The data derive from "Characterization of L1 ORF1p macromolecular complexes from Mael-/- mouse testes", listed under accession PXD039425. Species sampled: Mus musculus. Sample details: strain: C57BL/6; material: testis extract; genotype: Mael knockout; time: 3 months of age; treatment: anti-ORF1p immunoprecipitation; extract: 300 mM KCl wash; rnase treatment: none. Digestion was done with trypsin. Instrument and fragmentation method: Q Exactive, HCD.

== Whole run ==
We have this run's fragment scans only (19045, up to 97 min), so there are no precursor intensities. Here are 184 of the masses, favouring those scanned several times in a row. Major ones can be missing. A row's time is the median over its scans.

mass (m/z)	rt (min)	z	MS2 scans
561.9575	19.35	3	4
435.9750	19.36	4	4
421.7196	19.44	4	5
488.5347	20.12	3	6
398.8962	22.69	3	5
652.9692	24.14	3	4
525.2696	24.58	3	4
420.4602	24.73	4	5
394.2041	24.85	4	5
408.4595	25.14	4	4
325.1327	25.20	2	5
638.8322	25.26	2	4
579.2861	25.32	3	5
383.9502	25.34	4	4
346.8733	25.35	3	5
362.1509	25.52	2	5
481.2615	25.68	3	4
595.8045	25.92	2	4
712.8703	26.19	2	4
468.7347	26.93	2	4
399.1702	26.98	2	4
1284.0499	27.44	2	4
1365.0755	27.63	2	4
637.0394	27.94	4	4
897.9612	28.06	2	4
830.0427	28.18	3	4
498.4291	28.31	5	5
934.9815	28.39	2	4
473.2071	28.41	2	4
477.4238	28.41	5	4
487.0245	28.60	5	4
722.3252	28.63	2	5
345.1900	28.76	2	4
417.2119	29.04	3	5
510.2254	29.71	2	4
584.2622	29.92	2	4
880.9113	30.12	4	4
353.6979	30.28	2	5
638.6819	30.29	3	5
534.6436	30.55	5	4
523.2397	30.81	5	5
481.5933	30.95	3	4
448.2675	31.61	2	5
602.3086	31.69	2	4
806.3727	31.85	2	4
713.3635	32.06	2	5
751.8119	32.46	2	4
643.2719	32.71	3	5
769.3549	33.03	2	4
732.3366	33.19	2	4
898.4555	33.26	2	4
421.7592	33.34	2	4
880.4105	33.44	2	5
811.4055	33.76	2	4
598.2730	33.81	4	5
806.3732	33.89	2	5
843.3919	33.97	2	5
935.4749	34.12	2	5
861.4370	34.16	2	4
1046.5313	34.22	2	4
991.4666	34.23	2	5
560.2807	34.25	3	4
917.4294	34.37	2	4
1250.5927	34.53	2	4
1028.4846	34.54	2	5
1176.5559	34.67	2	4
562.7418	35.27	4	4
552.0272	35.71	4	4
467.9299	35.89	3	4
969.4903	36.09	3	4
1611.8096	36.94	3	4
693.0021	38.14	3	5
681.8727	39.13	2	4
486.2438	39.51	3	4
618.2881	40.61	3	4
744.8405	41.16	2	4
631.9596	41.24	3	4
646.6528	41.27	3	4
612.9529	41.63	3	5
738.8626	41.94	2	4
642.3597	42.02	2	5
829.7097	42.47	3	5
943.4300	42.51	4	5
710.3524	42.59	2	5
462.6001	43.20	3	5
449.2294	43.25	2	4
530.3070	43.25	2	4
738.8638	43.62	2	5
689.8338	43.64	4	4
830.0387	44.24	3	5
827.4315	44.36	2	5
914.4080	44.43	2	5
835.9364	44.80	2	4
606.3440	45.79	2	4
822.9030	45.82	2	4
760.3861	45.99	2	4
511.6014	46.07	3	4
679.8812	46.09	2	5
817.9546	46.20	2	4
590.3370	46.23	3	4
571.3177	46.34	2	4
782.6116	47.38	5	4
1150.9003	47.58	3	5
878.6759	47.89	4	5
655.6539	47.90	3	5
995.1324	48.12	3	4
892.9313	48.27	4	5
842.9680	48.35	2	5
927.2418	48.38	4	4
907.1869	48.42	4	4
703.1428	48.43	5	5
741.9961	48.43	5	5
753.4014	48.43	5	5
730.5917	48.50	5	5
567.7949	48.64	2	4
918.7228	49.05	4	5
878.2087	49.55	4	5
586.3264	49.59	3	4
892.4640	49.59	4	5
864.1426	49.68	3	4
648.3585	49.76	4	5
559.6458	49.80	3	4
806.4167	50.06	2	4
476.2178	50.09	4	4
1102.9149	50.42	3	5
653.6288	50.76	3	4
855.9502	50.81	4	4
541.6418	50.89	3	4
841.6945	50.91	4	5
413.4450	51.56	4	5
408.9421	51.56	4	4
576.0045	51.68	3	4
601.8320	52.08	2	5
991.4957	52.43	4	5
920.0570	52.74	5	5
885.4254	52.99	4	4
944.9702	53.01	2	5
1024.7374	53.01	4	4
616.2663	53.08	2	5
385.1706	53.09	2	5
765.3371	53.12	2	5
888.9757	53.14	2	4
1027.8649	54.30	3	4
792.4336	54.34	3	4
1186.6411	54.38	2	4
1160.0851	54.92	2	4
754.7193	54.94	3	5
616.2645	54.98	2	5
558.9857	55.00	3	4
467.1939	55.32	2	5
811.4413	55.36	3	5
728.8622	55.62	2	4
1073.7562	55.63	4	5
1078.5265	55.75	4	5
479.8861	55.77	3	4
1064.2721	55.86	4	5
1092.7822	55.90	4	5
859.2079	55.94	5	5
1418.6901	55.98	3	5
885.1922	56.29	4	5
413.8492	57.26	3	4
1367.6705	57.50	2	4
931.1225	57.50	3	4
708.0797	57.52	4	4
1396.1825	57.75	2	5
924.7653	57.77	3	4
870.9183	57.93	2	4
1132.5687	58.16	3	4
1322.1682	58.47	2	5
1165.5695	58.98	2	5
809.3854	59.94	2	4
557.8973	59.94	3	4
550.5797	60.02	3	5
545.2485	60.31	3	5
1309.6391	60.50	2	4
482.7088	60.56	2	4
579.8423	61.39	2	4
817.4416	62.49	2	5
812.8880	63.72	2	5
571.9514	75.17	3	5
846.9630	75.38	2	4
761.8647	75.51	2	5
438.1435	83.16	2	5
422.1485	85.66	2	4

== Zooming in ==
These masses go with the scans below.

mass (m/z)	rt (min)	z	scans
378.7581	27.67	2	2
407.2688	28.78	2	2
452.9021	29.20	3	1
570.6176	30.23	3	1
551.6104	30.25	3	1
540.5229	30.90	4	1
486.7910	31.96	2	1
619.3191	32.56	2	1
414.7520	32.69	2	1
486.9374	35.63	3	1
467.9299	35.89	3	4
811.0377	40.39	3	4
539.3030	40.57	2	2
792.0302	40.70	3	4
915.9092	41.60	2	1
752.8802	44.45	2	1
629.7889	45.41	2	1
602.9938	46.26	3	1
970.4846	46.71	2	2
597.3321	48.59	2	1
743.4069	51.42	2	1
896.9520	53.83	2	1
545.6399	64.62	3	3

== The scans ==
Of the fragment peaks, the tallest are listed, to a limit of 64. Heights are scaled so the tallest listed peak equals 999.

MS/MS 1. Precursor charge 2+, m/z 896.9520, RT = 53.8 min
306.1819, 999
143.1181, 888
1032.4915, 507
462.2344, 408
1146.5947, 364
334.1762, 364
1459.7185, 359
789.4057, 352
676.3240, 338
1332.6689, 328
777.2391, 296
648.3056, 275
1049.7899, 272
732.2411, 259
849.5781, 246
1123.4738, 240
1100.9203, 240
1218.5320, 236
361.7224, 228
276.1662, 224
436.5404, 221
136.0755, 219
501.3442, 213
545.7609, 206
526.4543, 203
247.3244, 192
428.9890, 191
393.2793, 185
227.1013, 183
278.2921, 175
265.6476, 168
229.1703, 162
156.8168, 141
Fragment annotation:
276.1662 y2 +TR
676.3240 y6
789.4057 y7 +L
1032.4915 y9 +NE
1459.7185 y12 +QWI
334.1762 b2 +[Carbamidomethyl]-IY
462.2344 b3 +Q
648.3056 b4 +W
143.1181 a1
306.1819 a2
227.1013 internal PE
136.0755 imm(Y)
Rank 1: [Carbamidomethyl]-IYQWINELSSPETR
Certainty: 0.70

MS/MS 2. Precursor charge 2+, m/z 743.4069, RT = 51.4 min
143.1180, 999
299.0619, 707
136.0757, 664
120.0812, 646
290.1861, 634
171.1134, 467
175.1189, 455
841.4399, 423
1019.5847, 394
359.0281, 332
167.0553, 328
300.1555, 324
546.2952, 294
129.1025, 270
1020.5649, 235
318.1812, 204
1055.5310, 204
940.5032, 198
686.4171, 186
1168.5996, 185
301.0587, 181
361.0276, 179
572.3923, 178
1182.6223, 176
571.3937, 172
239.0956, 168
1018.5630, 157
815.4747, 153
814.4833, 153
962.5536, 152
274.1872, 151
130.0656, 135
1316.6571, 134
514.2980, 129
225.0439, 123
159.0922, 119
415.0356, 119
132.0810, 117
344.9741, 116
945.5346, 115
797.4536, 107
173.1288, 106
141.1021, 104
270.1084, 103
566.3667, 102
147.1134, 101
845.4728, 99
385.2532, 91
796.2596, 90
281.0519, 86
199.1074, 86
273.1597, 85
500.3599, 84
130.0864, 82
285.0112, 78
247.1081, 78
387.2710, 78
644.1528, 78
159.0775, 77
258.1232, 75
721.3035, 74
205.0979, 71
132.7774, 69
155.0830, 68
Fragment annotation:
175.1189 y1 +R
385.2532 y3 +PL
514.2980 y4 +E
841.4399 y7 +PTE
940.5032 y8 +V
1055.5310 y9 +D
1168.5996 y10 +L
171.1134 b1 +[Carbamidomethyl]-L
318.1812 b2 +F
546.2952 b4 +LD
143.1180 a1
290.1861 a2
120.0812 imm(F)
Rank 1: [Carbamidomethyl]-LFLDVPTEEPLR
Certainty: 0.85

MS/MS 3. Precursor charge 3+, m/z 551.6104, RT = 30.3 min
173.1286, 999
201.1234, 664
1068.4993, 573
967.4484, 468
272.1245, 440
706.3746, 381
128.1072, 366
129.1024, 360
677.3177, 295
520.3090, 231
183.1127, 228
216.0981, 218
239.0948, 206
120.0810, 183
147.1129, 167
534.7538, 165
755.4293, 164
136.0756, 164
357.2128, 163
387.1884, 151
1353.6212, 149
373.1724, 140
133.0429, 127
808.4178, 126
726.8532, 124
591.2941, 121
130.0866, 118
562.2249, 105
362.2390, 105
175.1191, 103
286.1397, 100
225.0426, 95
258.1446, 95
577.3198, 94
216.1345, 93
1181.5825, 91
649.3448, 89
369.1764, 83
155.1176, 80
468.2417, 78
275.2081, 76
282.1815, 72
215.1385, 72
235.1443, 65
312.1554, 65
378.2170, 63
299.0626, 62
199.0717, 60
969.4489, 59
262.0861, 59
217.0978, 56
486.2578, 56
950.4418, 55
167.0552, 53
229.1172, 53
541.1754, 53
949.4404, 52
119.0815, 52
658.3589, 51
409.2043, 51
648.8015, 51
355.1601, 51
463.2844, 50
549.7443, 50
Fragment annotation:
147.1129 y1 +K
275.2081 y2 +K
362.2390 y3 +S
463.2844 y4 +T
520.3090 y5 +G
649.3448 y6 +E
706.3746 y7 +G
967.4484 y9 +C[Carbamidomethyl]T
1068.4993 y10 +T
534.7538 y10^2
1181.5825 y11 +I
591.2941 y11^2
648.8015 y12^2 +D
1353.6212 y13 +G
677.3177 y13^2
726.8532 y14^2 +V
201.1234 b2 +VT
357.2128 b4 +VG
129.1024 y1-H2O
130.0866 y1-NH3
949.4404 y9-H2O
183.1127 b2-H2O
282.1815 b3-H2O
173.1286 a2
215.1385 internal IT
216.1345 internal SK
229.1172 internal DI
258.1446 internal TVG
262.0861 internal TC[Carbamidomethyl]
272.1245 internal VGD
286.1397 internal GDI
373.1724 internal TVGD
387.1884 internal GDIT
133.0429 imm(C(cam))
950.4418 y9-H2O isotope
Rank 1: VTVGDITC[Carbamidomethyl]TGEGTSKK
Certainty: 0.99

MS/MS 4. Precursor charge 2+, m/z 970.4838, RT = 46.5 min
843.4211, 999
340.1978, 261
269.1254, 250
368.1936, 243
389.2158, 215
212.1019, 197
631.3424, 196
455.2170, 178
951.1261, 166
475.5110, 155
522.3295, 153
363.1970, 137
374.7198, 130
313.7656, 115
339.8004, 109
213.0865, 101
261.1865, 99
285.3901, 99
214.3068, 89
Fragment annotation:
389.2158 y3 +NQK
631.3424 y5 +LE
843.4211 y7 +PD
269.1254 b3 +GPN
368.1936 b4 +V
340.1978 a4
212.1019 internal PN
213.0865 internal PD
455.2170 internal PDLE
Rank 1: GPNVSGLQC[Carbamidomethyl]AIPDLENQK
Certainty: 0.90

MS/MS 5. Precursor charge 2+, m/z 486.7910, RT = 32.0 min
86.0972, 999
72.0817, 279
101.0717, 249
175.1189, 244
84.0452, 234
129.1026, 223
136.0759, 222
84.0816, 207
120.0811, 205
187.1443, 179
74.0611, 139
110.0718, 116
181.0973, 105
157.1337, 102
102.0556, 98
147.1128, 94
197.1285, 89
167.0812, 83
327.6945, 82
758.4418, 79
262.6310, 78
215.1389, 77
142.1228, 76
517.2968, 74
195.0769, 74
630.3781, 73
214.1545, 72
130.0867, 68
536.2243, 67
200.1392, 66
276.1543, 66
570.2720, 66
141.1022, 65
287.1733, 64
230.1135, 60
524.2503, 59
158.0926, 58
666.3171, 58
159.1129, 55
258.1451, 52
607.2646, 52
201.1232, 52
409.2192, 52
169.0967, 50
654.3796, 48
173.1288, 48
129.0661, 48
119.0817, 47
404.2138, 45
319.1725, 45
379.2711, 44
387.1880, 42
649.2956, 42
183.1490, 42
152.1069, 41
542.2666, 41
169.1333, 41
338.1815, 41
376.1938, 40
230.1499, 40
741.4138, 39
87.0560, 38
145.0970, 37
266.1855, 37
Fragment annotation:
147.1128 y1 +K
276.1543 y2 +E
404.2138 y3 +Q
517.2968 y4 +L
630.3781 y5 +I
758.4418 y6 +Q
215.1389 b2 +LT
129.1026 y1-H2O
130.0867 y1-NH3
258.1451 y2-H2O
387.1880 y3-NH3
741.4138 y6-NH3
197.1285 b2-H2O
187.1443 a2
74.0611 imm(T)
84.0452 imm(E-H2O)
84.0816 imm(K-NH3)
86.0972 imm(L/I)
101.0717 imm(Q)
102.0556 imm(E)
Rank 1: LTQILQEK
Certainty: 0.99

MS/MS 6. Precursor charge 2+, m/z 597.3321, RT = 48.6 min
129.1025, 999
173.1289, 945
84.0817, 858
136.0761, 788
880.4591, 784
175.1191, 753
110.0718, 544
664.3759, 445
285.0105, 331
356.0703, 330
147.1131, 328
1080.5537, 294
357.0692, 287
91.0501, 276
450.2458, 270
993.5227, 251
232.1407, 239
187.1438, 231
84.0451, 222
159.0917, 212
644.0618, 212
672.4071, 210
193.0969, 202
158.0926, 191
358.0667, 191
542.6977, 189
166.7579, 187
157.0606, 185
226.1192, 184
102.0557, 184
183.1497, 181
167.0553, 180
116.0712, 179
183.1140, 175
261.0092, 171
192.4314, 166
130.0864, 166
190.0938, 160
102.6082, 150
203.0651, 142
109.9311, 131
Fragment annotation:
175.1191 y1 +R
450.2458 y3 +FQ
664.3759 y5 +TL
880.4591 y7 +SE
993.5227 y8 +L
1080.5537 y9 +S
158.0926 y1-NH3
183.1140 b2-H2O
173.1289 a2
84.0451 imm(E-H2O)
102.0557 imm(E)
Rank 1: LSLSETLFQR
Certainty: 0.90

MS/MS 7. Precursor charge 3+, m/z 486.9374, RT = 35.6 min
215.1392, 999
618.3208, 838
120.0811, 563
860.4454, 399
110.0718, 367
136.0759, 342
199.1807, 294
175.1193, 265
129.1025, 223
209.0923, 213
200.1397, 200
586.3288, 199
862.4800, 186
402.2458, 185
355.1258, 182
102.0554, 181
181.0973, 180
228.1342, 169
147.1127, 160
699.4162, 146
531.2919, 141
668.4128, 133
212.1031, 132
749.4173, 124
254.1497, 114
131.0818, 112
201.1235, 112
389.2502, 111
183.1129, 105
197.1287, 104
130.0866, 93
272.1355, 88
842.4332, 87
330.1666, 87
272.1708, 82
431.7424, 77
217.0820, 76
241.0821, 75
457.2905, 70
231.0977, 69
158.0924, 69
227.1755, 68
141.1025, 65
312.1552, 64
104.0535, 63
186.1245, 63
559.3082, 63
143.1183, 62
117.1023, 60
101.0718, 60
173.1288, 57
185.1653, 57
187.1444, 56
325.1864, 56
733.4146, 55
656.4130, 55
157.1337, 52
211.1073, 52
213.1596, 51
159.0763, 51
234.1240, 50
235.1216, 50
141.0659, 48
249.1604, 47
Fragment annotation:
175.1193 y1 +R
272.1708 y2 +P
457.2905 y3 +K[Carbamidomethyl]
586.3288 y4 +E
699.4162 y5 +I
862.4800 y6 +Y
431.7424 y6^2
158.0924 y1-NH3
209.0923 b2-H2O
102.0554 a1
136.0759 imm(Y)
Rank 1: EPGTLVYIEK[Carbamidomethyl]PR
Certainty: 0.70

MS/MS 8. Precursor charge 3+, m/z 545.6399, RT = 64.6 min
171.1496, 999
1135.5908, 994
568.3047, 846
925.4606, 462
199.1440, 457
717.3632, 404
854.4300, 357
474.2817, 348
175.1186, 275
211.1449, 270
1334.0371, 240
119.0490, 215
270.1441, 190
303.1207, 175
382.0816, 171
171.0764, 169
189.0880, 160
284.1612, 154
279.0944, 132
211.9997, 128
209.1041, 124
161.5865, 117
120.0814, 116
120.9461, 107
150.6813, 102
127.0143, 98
Fragment annotation: none made
Rank 1: unassigned

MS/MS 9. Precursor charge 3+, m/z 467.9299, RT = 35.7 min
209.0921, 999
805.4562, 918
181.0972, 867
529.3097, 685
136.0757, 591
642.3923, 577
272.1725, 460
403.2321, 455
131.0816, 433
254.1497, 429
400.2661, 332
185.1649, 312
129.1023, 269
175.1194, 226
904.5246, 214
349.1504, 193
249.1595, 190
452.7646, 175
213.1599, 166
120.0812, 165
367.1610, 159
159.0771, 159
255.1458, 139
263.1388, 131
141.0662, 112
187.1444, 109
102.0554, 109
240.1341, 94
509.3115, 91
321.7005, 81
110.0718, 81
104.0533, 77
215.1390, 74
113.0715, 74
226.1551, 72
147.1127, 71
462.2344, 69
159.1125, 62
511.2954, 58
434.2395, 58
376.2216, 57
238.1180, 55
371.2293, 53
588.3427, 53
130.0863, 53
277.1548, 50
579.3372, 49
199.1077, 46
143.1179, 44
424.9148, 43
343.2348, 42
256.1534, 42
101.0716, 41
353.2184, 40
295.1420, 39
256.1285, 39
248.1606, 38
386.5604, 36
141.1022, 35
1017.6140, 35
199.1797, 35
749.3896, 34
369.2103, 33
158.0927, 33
Fragment annotation:
175.1194 y1 +R
272.1725 y2 +P
400.2661 y3 +K
529.3097 y4 +E
642.3923 y5 +I
321.7005 y5^2
805.4562 y6 +Y
403.2321 y6^2
904.5246 y7 +V
452.7646 y7^2
1017.6140 y8 +L
509.3115 y8^2
588.3427 y10^2 +GT
424.9148 y11^3 +P
158.0927 y1-NH3
255.1458 y2-NH3
511.2954 y4-H2O
256.1534 y4-H2O^2
579.3372 y10-H2O^2
209.0921 b2-H2O
367.1610 b4-H2O
102.0554 a1
199.1077 a2
256.1285 a3
131.0816 internal GT-CO
141.0662 internal GT-H2O
159.0771 internal GT
185.1649 internal LV-CO
187.1444 internal TL-CO
213.1599 internal LV
215.1390 internal TL
226.1551 internal KP
249.1595 internal YI-CO
263.1388 internal VY
277.1548 internal YI
353.2184 internal IEK-H2O
369.2103 internal PGTL
371.2293 internal IEK
376.2216 internal LVY
136.0757 imm(Y)
Rank 1: EPGTLVYIEKPR
Certainty: 0.99

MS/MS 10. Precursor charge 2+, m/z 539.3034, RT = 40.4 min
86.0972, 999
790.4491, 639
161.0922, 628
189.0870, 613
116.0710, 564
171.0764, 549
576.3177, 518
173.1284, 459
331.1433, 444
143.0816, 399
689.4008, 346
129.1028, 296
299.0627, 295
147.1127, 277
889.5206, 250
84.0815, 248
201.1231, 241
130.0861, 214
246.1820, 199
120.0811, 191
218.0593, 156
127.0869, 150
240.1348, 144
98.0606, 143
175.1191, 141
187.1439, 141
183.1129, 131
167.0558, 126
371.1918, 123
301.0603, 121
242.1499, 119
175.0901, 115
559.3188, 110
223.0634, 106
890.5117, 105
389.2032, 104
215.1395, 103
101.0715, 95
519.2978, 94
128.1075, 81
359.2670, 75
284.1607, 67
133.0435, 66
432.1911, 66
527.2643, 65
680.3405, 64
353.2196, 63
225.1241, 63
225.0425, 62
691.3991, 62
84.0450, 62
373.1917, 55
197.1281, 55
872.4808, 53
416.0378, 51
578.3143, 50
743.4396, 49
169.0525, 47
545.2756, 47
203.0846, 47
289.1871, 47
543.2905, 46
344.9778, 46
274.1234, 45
Fragment annotation:
147.1127 y1 +K
246.1820 y2 +V
576.3177 y5 +AC[Carbamidomethyl]V
689.4008 y6 +L
889.5206 y8 +SL
189.0870 b2 +TS
389.2032 b4 +SL
129.1028 y1-H2O
130.0861 y1-NH3
171.0764 b2-H2O
371.1918 b4-H2O
161.0922 a2
173.1284 internal SL-CO
183.1129 internal SL-H2O
201.1231 internal SL
331.1433 internal AC[Carbamidomethyl]V
84.0815 imm(K-NH3)
86.0972 imm(L/I)
133.0435 imm(C(cam))
Rank 1: TSSLLAC[Carbamidomethyl]VVK
Certainty: 0.98

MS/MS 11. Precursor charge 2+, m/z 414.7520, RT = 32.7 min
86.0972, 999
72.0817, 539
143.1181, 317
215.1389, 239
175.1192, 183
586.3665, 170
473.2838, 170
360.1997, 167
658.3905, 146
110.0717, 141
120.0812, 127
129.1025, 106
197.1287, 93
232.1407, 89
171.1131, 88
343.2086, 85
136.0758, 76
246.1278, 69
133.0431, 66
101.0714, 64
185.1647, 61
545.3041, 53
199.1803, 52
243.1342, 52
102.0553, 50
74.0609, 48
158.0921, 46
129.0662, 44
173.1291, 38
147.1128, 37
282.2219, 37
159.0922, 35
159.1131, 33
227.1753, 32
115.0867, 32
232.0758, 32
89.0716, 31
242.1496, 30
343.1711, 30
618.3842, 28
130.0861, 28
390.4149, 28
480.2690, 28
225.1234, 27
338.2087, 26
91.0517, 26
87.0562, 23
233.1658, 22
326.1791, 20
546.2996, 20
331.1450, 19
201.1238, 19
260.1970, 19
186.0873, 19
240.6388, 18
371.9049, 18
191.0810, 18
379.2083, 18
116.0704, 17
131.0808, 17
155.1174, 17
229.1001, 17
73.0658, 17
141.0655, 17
Fragment annotation:
175.1192 y1 +R
232.1407 y2 +G
360.1997 y3 +Q
473.2838 y4 +L
586.3665 y5 +L
243.1342 b2 +EI
158.0921 y1-NH3
343.1711 y3-NH3
225.1234 b2-H2O
338.2087 b3-H2O
102.0553 a1
215.1389 a2
186.0873 internal QG
199.1803 internal IL-CO
227.1753 internal IL
242.1496 internal LQ
86.0972 imm(L/I)
101.0714 imm(Q)
Rank 1: EILLQGR
Certainty: 0.95

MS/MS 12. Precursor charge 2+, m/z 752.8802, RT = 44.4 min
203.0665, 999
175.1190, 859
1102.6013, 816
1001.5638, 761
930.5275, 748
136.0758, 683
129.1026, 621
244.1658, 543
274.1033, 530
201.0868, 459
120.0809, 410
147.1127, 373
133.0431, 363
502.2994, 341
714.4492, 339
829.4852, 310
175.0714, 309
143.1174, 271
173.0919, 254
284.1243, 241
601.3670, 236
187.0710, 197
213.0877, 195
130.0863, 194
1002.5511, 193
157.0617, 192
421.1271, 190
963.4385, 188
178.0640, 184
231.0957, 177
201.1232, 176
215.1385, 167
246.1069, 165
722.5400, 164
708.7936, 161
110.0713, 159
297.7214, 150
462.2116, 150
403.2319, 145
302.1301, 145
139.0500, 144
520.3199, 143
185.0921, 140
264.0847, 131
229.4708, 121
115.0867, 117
Fragment annotation:
175.1190 y1 +R
403.2319 y3 +LD
502.2994 y4 +V
601.3670 y5 +V
714.4492 y6 +L
829.4852 y7 +D
930.5275 y8 +T
1001.5638 y9 +A
1102.6013 y10 +T
203.0665 b2 +SD
274.1033 b3 +A
175.0714 a2
246.1069 a3
173.0919 internal TA
187.0710 internal DA
201.0868 internal AE
213.0877 internal ET-H2O
231.0957 internal ET
Rank 1: SDAETATDLVVLDR
Certainty: 0.99

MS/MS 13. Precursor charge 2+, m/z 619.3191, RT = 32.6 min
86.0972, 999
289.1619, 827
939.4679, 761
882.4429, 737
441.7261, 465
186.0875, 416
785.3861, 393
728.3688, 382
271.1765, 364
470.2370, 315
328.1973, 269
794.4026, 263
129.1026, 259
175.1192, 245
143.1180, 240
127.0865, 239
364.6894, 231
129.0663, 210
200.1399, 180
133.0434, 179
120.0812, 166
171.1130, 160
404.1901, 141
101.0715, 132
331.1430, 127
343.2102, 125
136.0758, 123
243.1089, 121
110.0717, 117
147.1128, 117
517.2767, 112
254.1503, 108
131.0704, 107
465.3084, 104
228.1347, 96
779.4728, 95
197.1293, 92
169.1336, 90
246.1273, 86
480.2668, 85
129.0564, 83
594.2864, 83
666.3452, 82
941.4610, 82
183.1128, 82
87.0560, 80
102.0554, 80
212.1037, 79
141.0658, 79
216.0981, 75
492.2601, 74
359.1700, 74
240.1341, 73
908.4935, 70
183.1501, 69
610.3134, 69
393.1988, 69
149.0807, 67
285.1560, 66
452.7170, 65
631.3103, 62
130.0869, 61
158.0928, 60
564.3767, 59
Fragment annotation:
175.1192 y1 +R
289.1619 y2 +N
404.1901 y3 +D
517.2767 y4 +L
631.3103 y5 +N
728.3688 y6 +P
364.6894 y6^2
785.3861 y7 +G
393.1988 y7^2
882.4429 y8 +P
441.7261 y8^2
939.4679 y9 +G
470.2370 y9^2
129.0663 b2 +AG
186.0875 b3 +G
492.2601 b7-H2O
101.0715 a2
158.0928 a3
610.3134 precursor-H2O^2
143.1180 internal GL-CO
171.1130 internal GL
200.1399 internal NL-CO
212.1037 internal PN
228.1347 internal NL
285.1560 internal GGLG
594.2864 internal PGPNLD
86.0972 imm(L/I)
87.0560 imm(N)
Rank 1: AGGLGPGPNLDNR
Certainty: 0.99

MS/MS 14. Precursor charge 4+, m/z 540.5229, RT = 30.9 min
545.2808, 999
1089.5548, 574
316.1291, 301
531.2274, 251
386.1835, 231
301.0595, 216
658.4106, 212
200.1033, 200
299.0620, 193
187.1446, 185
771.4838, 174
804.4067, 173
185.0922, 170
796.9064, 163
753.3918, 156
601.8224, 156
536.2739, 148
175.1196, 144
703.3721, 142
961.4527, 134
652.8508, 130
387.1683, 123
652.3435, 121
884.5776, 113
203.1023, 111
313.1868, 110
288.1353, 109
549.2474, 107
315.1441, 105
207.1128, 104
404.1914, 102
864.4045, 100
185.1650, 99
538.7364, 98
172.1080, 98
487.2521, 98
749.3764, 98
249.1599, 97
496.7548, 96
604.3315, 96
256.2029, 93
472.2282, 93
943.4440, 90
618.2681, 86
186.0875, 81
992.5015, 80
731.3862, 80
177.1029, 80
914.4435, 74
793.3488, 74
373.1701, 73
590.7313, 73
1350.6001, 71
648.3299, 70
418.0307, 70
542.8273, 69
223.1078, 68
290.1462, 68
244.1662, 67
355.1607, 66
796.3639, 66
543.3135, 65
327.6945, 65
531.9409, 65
Fragment annotation:
749.3764 y6
864.4045 y7 +D
992.5015 y8 +K
496.7548 y8^2
1089.5548 y9 +P
545.2808 y9^2
601.8224 y10^2 +I
652.3435 y11^2 +T
753.3918 y13^2 +TT
796.9064 y14^2 +S
186.0875 b2 +QG
404.1914 b4 +FA
648.3299 b12^2
288.1353 y5-H2O^2
315.1441 b3-H2O
316.1291 b3-NH3
386.1835 b4-H2O
387.1683 b4-NH3
549.2474 b5-H2O
185.0922 internal TT-H2O
203.1023 internal TT
652.8508 y11^2 isotope
Rank 1: QGFAYSTTTIPKDRETSEK
Certainty: 0.99

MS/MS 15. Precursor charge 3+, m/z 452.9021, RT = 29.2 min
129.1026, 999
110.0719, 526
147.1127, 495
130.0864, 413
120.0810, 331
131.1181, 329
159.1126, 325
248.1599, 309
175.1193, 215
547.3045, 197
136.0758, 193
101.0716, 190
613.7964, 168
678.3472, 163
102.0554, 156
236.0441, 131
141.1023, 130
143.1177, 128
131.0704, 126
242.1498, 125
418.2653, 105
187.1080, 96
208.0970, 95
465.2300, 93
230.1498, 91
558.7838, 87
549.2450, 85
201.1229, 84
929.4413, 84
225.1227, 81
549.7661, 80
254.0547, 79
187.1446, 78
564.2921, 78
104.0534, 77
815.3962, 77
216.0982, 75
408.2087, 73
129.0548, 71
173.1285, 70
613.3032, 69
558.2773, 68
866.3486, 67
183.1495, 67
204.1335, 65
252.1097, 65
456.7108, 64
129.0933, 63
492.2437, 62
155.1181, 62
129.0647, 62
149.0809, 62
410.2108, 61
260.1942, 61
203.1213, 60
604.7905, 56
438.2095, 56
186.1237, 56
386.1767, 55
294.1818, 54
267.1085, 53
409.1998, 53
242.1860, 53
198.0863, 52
Fragment annotation:
147.1127 y1 +K
248.1599 y2 +T
418.2653 y4 +GL
547.3045 y5 +E
678.3472 y6 +M
815.3962 y7 +H
408.2087 y7^2
929.4413 y8 +N
465.2300 y8^2
558.2773 y10^2 +SV
242.1498 b2 +IQ
129.1026 y1-H2O
130.0864 y1-NH3
230.1498 y2-H2O
201.1229 y4-NH3^2
456.7108 y8-NH3^2
549.7661 y10-NH3^2
613.3032 y11-H2O^2
613.7964 y11-NH3^2
225.1227 b2-NH3
438.2095 internal SVNH
101.0716 imm(Q)
102.0554 imm(E)
104.0534 imm(M)
110.0719 imm(H)
558.7838 y10^2 isotope
Rank 1: IQSVNHMEGLTK
Certainty: 0.99

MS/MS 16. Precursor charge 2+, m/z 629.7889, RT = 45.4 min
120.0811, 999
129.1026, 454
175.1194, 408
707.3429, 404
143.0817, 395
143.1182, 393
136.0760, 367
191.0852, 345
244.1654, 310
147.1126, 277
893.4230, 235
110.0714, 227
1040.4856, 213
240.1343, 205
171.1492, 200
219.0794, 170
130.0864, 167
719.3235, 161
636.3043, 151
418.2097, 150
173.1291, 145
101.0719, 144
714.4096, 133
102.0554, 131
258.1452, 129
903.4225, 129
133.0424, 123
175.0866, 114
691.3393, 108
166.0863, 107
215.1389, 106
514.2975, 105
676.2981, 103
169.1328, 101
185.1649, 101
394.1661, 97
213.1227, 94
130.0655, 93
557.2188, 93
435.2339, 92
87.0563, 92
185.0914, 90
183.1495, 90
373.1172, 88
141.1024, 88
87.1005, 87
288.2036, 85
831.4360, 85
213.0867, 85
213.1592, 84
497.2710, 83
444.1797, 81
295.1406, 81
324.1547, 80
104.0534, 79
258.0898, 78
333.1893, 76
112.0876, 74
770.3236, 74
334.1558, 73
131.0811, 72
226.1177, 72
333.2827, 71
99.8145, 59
Fragment annotation:
175.1194 y1 +R
435.2339 y3 +PY
636.3043 y5 +NS
707.3429 y6 +A
893.4230 y7 +W
1040.4856 y8 +F
219.0794 b2 +SM
418.2097 y3-NH3
191.0852 a2
87.0563 imm(N)
104.0534 imm(M)
112.0876 imm(R-NH3)
120.0811 imm(F)
136.0760 imm(Y)
Rank 1: SMFWANSPYR
Certainty: 0.99

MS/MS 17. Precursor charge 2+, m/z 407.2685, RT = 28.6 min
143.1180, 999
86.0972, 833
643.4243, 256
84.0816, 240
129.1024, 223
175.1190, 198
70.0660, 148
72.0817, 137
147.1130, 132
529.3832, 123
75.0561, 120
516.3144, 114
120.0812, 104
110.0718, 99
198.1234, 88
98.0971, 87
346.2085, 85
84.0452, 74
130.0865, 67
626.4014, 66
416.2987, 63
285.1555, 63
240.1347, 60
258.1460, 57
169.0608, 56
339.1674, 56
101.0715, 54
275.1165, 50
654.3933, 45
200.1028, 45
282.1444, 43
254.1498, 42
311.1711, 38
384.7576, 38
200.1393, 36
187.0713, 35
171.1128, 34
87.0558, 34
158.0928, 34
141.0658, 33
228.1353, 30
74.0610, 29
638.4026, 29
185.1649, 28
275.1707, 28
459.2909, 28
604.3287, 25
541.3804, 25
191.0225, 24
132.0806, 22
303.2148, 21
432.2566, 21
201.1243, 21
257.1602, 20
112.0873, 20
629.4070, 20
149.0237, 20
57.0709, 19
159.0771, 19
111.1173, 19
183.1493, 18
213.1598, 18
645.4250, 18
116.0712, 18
Fragment annotation:
175.1190 y1 +R
416.2987 y3 +KL
529.3832 y4 +I
643.4243 y6 +GG
171.1128 b1 +[Carbamidomethyl]-I
228.1353 b2 +G
285.1555 b3 +G
158.0928 y1-NH3
626.4014 y6-NH3
143.1180 a1
200.1393 a2
257.1602 a3
84.0816 imm(K-NH3)
86.0972 imm(L/I)
112.0873 imm(R-NH3)
Rank 1: [Carbamidomethyl]-IGGIKLR
Certainty: 0.65
Other contenders: LNGIIRK [0.10]; LGNKLLR [0.10]

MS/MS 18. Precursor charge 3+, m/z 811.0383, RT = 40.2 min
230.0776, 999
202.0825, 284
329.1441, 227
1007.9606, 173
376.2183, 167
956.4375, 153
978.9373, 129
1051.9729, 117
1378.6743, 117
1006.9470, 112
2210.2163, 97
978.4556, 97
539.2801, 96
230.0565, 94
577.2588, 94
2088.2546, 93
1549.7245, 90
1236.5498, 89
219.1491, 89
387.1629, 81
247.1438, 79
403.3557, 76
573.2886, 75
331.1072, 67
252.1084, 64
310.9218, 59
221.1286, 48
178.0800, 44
Fragment annotation:
376.2183 y3 +TQK
539.2801 y4 +Y
978.4556 y16^2
1051.9729 y17^2 +F
230.0776 b2 +[Carbamidomethyl]-GD
329.1441 b3 +V
577.2588 b5 +FT
202.0825 a2
219.1491 internal VF-CO
247.1438 internal VF
252.1084 internal HN
Rank 1: [Carbamidomethyl]-GDVFTC[Carbamidomethyl]SVMHEALHNHYTQK
Certainty: 0.40

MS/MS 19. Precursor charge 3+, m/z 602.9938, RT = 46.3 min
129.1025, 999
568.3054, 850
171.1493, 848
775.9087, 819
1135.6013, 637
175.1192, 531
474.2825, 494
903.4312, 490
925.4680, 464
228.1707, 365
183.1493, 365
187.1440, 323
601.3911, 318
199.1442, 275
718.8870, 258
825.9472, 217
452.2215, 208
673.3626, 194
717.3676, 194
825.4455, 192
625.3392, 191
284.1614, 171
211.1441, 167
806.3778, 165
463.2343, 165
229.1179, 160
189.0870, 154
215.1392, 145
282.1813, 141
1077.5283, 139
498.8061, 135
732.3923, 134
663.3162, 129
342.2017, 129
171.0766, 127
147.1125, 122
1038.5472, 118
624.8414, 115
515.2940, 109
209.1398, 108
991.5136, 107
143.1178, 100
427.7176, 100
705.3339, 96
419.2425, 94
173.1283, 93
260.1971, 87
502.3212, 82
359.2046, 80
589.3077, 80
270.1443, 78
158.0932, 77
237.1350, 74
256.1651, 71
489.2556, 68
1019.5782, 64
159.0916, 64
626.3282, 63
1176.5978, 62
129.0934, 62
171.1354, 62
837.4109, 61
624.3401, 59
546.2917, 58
Fragment annotation: none made
Rank 1: none found

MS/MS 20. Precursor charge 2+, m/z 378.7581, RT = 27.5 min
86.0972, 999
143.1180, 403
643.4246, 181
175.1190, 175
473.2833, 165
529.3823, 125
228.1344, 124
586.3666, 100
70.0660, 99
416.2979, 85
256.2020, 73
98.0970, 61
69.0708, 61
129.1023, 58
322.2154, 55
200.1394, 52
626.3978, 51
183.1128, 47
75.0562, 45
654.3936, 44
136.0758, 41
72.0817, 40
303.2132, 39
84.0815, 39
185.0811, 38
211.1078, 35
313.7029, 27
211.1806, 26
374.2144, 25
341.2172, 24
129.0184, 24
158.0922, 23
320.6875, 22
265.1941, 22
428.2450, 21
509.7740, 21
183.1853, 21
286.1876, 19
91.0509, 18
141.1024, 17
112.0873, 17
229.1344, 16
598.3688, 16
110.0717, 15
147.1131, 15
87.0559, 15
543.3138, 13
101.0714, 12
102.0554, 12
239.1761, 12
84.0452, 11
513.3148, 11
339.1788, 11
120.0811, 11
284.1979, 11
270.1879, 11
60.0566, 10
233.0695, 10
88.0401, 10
Fragment annotation:
175.1190 y1 +R
416.2979 y3 +KL
529.3823 y4 +I
265.1941 y4^2
643.4246 y6 +GG
322.2154 y6^2
228.1344 b3 +IGG
341.2172 b4 +I
158.0922 y1-NH3
626.3978 y6-NH3
313.7029 y6-NH3^2
143.1180 a2
200.1394 a3
84.0815 imm(K-NH3)
86.0972 imm(L/I)
112.0873 imm(R-NH3)
Rank 1: IGGIKLR
Certainty: 0.65

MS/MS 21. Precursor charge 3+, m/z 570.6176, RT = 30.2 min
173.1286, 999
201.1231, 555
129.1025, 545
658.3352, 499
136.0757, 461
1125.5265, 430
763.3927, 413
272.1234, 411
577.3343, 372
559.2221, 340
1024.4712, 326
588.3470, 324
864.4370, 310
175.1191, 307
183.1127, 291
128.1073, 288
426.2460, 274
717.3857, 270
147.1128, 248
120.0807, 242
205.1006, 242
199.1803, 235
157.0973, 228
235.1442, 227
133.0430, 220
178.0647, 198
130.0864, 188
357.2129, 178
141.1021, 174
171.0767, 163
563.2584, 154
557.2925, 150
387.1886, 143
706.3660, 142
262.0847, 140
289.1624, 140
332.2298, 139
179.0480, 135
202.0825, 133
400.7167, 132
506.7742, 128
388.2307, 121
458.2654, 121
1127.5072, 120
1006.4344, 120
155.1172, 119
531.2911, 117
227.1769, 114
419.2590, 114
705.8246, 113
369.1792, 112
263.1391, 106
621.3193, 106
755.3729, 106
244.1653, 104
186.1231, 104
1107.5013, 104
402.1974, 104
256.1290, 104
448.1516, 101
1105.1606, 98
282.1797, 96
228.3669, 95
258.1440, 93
Against scan 3, this peptide measures about 57.02 Da heavier. The peaks in common include that scan's b2, b4 and y1. Moved by the same mass: that scan's y2 to 332.2298, y3 to 419.2590, y5 to 577.3343, y6 to 706.3660, y7 to 763.3927.
Fragment annotation:
147.1128 y1 +K
332.2298 y2 +K[Carbamidomethyl]
419.2590 y3 +S
577.3343 y5 +GT
706.3660 y6 +E
763.3927 y7 +G
864.4370 y8 +T
1024.4712 y9 +C[Carbamidomethyl]
1125.5265 y10 +T
563.2584 y10^2
705.8246 y13^2 +GDI
755.3729 y14^2 +V
201.1231 b2 +VT
357.2129 b4 +VG
129.1025 y1-H2O
130.0864 y1-NH3
1107.5013 y10-H2O
183.1127 b2-H2O
282.1797 b3-H2O
173.1286 a2
258.1440 internal TVG
272.1234 internal VGD
387.1886 internal GDIT
448.1516 internal C[Carbamidomethyl]TGE
133.0430 imm(C(cam))
Rank 1: VTVGDITC[Carbamidomethyl]TGEGTSK[Carbamidomethyl]K
Certainty: 0.90

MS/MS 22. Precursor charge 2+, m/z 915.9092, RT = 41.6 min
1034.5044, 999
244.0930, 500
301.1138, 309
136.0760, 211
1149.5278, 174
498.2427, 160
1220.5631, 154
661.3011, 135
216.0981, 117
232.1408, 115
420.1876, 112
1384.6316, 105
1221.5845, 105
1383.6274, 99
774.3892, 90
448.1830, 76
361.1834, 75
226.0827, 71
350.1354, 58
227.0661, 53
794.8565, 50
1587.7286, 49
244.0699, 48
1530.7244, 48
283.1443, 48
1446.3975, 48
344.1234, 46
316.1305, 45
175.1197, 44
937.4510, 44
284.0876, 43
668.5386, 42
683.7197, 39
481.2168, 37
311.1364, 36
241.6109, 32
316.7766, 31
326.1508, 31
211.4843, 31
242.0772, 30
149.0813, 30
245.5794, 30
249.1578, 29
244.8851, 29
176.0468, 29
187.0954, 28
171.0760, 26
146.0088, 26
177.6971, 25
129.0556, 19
Fragment annotation:
175.1197 y1 +R
232.1408 y2 +G
361.1834 y3 +E
498.2427 y4 +H
661.3011 y5 +Y
774.3892 y6 +L
937.4510 y7 +Y
1034.5044 y8 +P
1149.5278 y9 +D
1220.5631 y10 +A
1383.6274 y11 +Y
1587.7286 y13 +GF
244.0930 b2 +NE
301.1138 b3 +G
448.1830 b4 +F
481.2168 y4-NH3
226.0827 b2-H2O
227.0661 b2-NH3
284.0876 b3-NH3
216.0981 a2
420.1876 a4
283.1443 internal FY-CO
311.1364 internal FY
350.1354 internal YAD
136.0760 imm(Y)
1384.6316 y11 isotope
Rank 1: NEGFYADPYLYHEGR
Certainty: 0.99

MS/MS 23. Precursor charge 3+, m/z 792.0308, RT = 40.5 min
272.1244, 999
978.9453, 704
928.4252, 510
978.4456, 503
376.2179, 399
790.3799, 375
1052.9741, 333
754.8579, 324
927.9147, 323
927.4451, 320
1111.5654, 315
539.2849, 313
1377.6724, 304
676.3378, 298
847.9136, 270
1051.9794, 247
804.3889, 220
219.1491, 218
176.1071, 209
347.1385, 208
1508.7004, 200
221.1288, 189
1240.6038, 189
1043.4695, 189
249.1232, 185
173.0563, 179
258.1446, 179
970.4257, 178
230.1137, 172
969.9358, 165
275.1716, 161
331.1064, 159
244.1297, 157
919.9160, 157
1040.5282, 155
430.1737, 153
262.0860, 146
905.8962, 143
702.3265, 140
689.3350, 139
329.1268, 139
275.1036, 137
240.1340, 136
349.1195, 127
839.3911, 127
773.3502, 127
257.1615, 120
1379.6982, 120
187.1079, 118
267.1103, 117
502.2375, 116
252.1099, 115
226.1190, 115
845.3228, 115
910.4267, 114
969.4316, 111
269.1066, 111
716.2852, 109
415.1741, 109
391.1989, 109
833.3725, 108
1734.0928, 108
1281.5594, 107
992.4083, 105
Fragment annotation:
275.1716 y2 +QK
376.2179 y3 +T
539.2849 y4 +Y
676.3378 y5 +H
790.3799 y6 +N
927.4451 y7 +H
1040.5282 y8 +L
1111.5654 y9 +A
1240.6038 y10 +E
1377.6724 y11 +H
689.3350 y11^2
1508.7004 y12 +M
754.8579 y12^2
804.3889 y13^2 +V
847.9136 y14^2 +S
927.9147 y15^2 +C[Carbamidomethyl]
978.4456 y16^2 +T
1051.9794 y17^2 +F
173.0563 b2 +GD
272.1244 b3 +V
257.1615 y2-H2O
258.1446 y2-NH3
773.3502 y6-NH3
910.4267 y7-NH3
839.3911 y14-NH3^2
969.4316 y16-H2O^2
969.9358 y16-NH3^2
1043.4695 y17-NH3^2
502.2375 b5-H2O
244.1297 a3
187.1079 internal SV
221.1288 internal FT-CO
230.1137 internal TQ
249.1232 internal FT
252.1099 internal HN
262.0860 internal TC[Carbamidomethyl]
267.1103 internal HE
269.1066 internal MH
329.1268 internal C[Carbamidomethyl]SV-H2O
331.1064 internal TC[Carbamidomethyl]S-H2O
347.1385 internal C[Carbamidomethyl]SV
349.1195 internal TC[Carbamidomethyl]S
415.1741 internal NHY
978.9453 y16^2 isotope
Rank 1: GDVFTC[Carbamidomethyl]SVMHEALHNHYTQK
Certainty: 0.99

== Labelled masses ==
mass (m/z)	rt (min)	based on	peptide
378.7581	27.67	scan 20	IGGIKLR (uncertain)
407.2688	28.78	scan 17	[Carbamidomethyl]-IGGIKLR (uncertain)
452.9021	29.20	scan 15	IQSVNHMEGLTK
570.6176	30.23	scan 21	VTVGDITC[Carbamidomethyl]TGEGTSK[Carbamidomethyl]K
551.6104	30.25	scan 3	VTVGDITC[Carbamidomethyl]TGEGTSKK
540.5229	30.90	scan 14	QGFAYSTTTIPKDRETSEK
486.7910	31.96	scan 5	LTQILQEK
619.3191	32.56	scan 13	AGGLGPGPNLDNR
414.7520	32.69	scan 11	EILLQGR
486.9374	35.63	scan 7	EPGTLVYIEK[Carbamidomethyl]PR (uncertain)
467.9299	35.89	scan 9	EPGTLVYIEKPR
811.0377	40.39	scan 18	[Carbamidomethyl]-GDVFTC[Carbamidomethyl]SVMHEALHNHYTQK (only a guess)
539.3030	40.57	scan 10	TSSLLAC[Carbamidomethyl]VVK
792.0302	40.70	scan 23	GDVFTC[Carbamidomethyl]SVMHEALHNHYTQK
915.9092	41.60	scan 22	NEGFYADPYLYHEGR
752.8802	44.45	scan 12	SDAETATDLVVLDR
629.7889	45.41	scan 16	SMFWANSPYR
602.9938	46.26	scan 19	unassigned
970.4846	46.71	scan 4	GPNVSGLQC[Carbamidomethyl]AIPDLENQK
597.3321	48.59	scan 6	LSLSETLFQR
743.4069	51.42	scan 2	[Carbamidomethyl]-LFLDVPTEEPLR
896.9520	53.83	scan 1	[Carbamidomethyl]-IYQWINELSSPETR (uncertain)
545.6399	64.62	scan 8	unassigned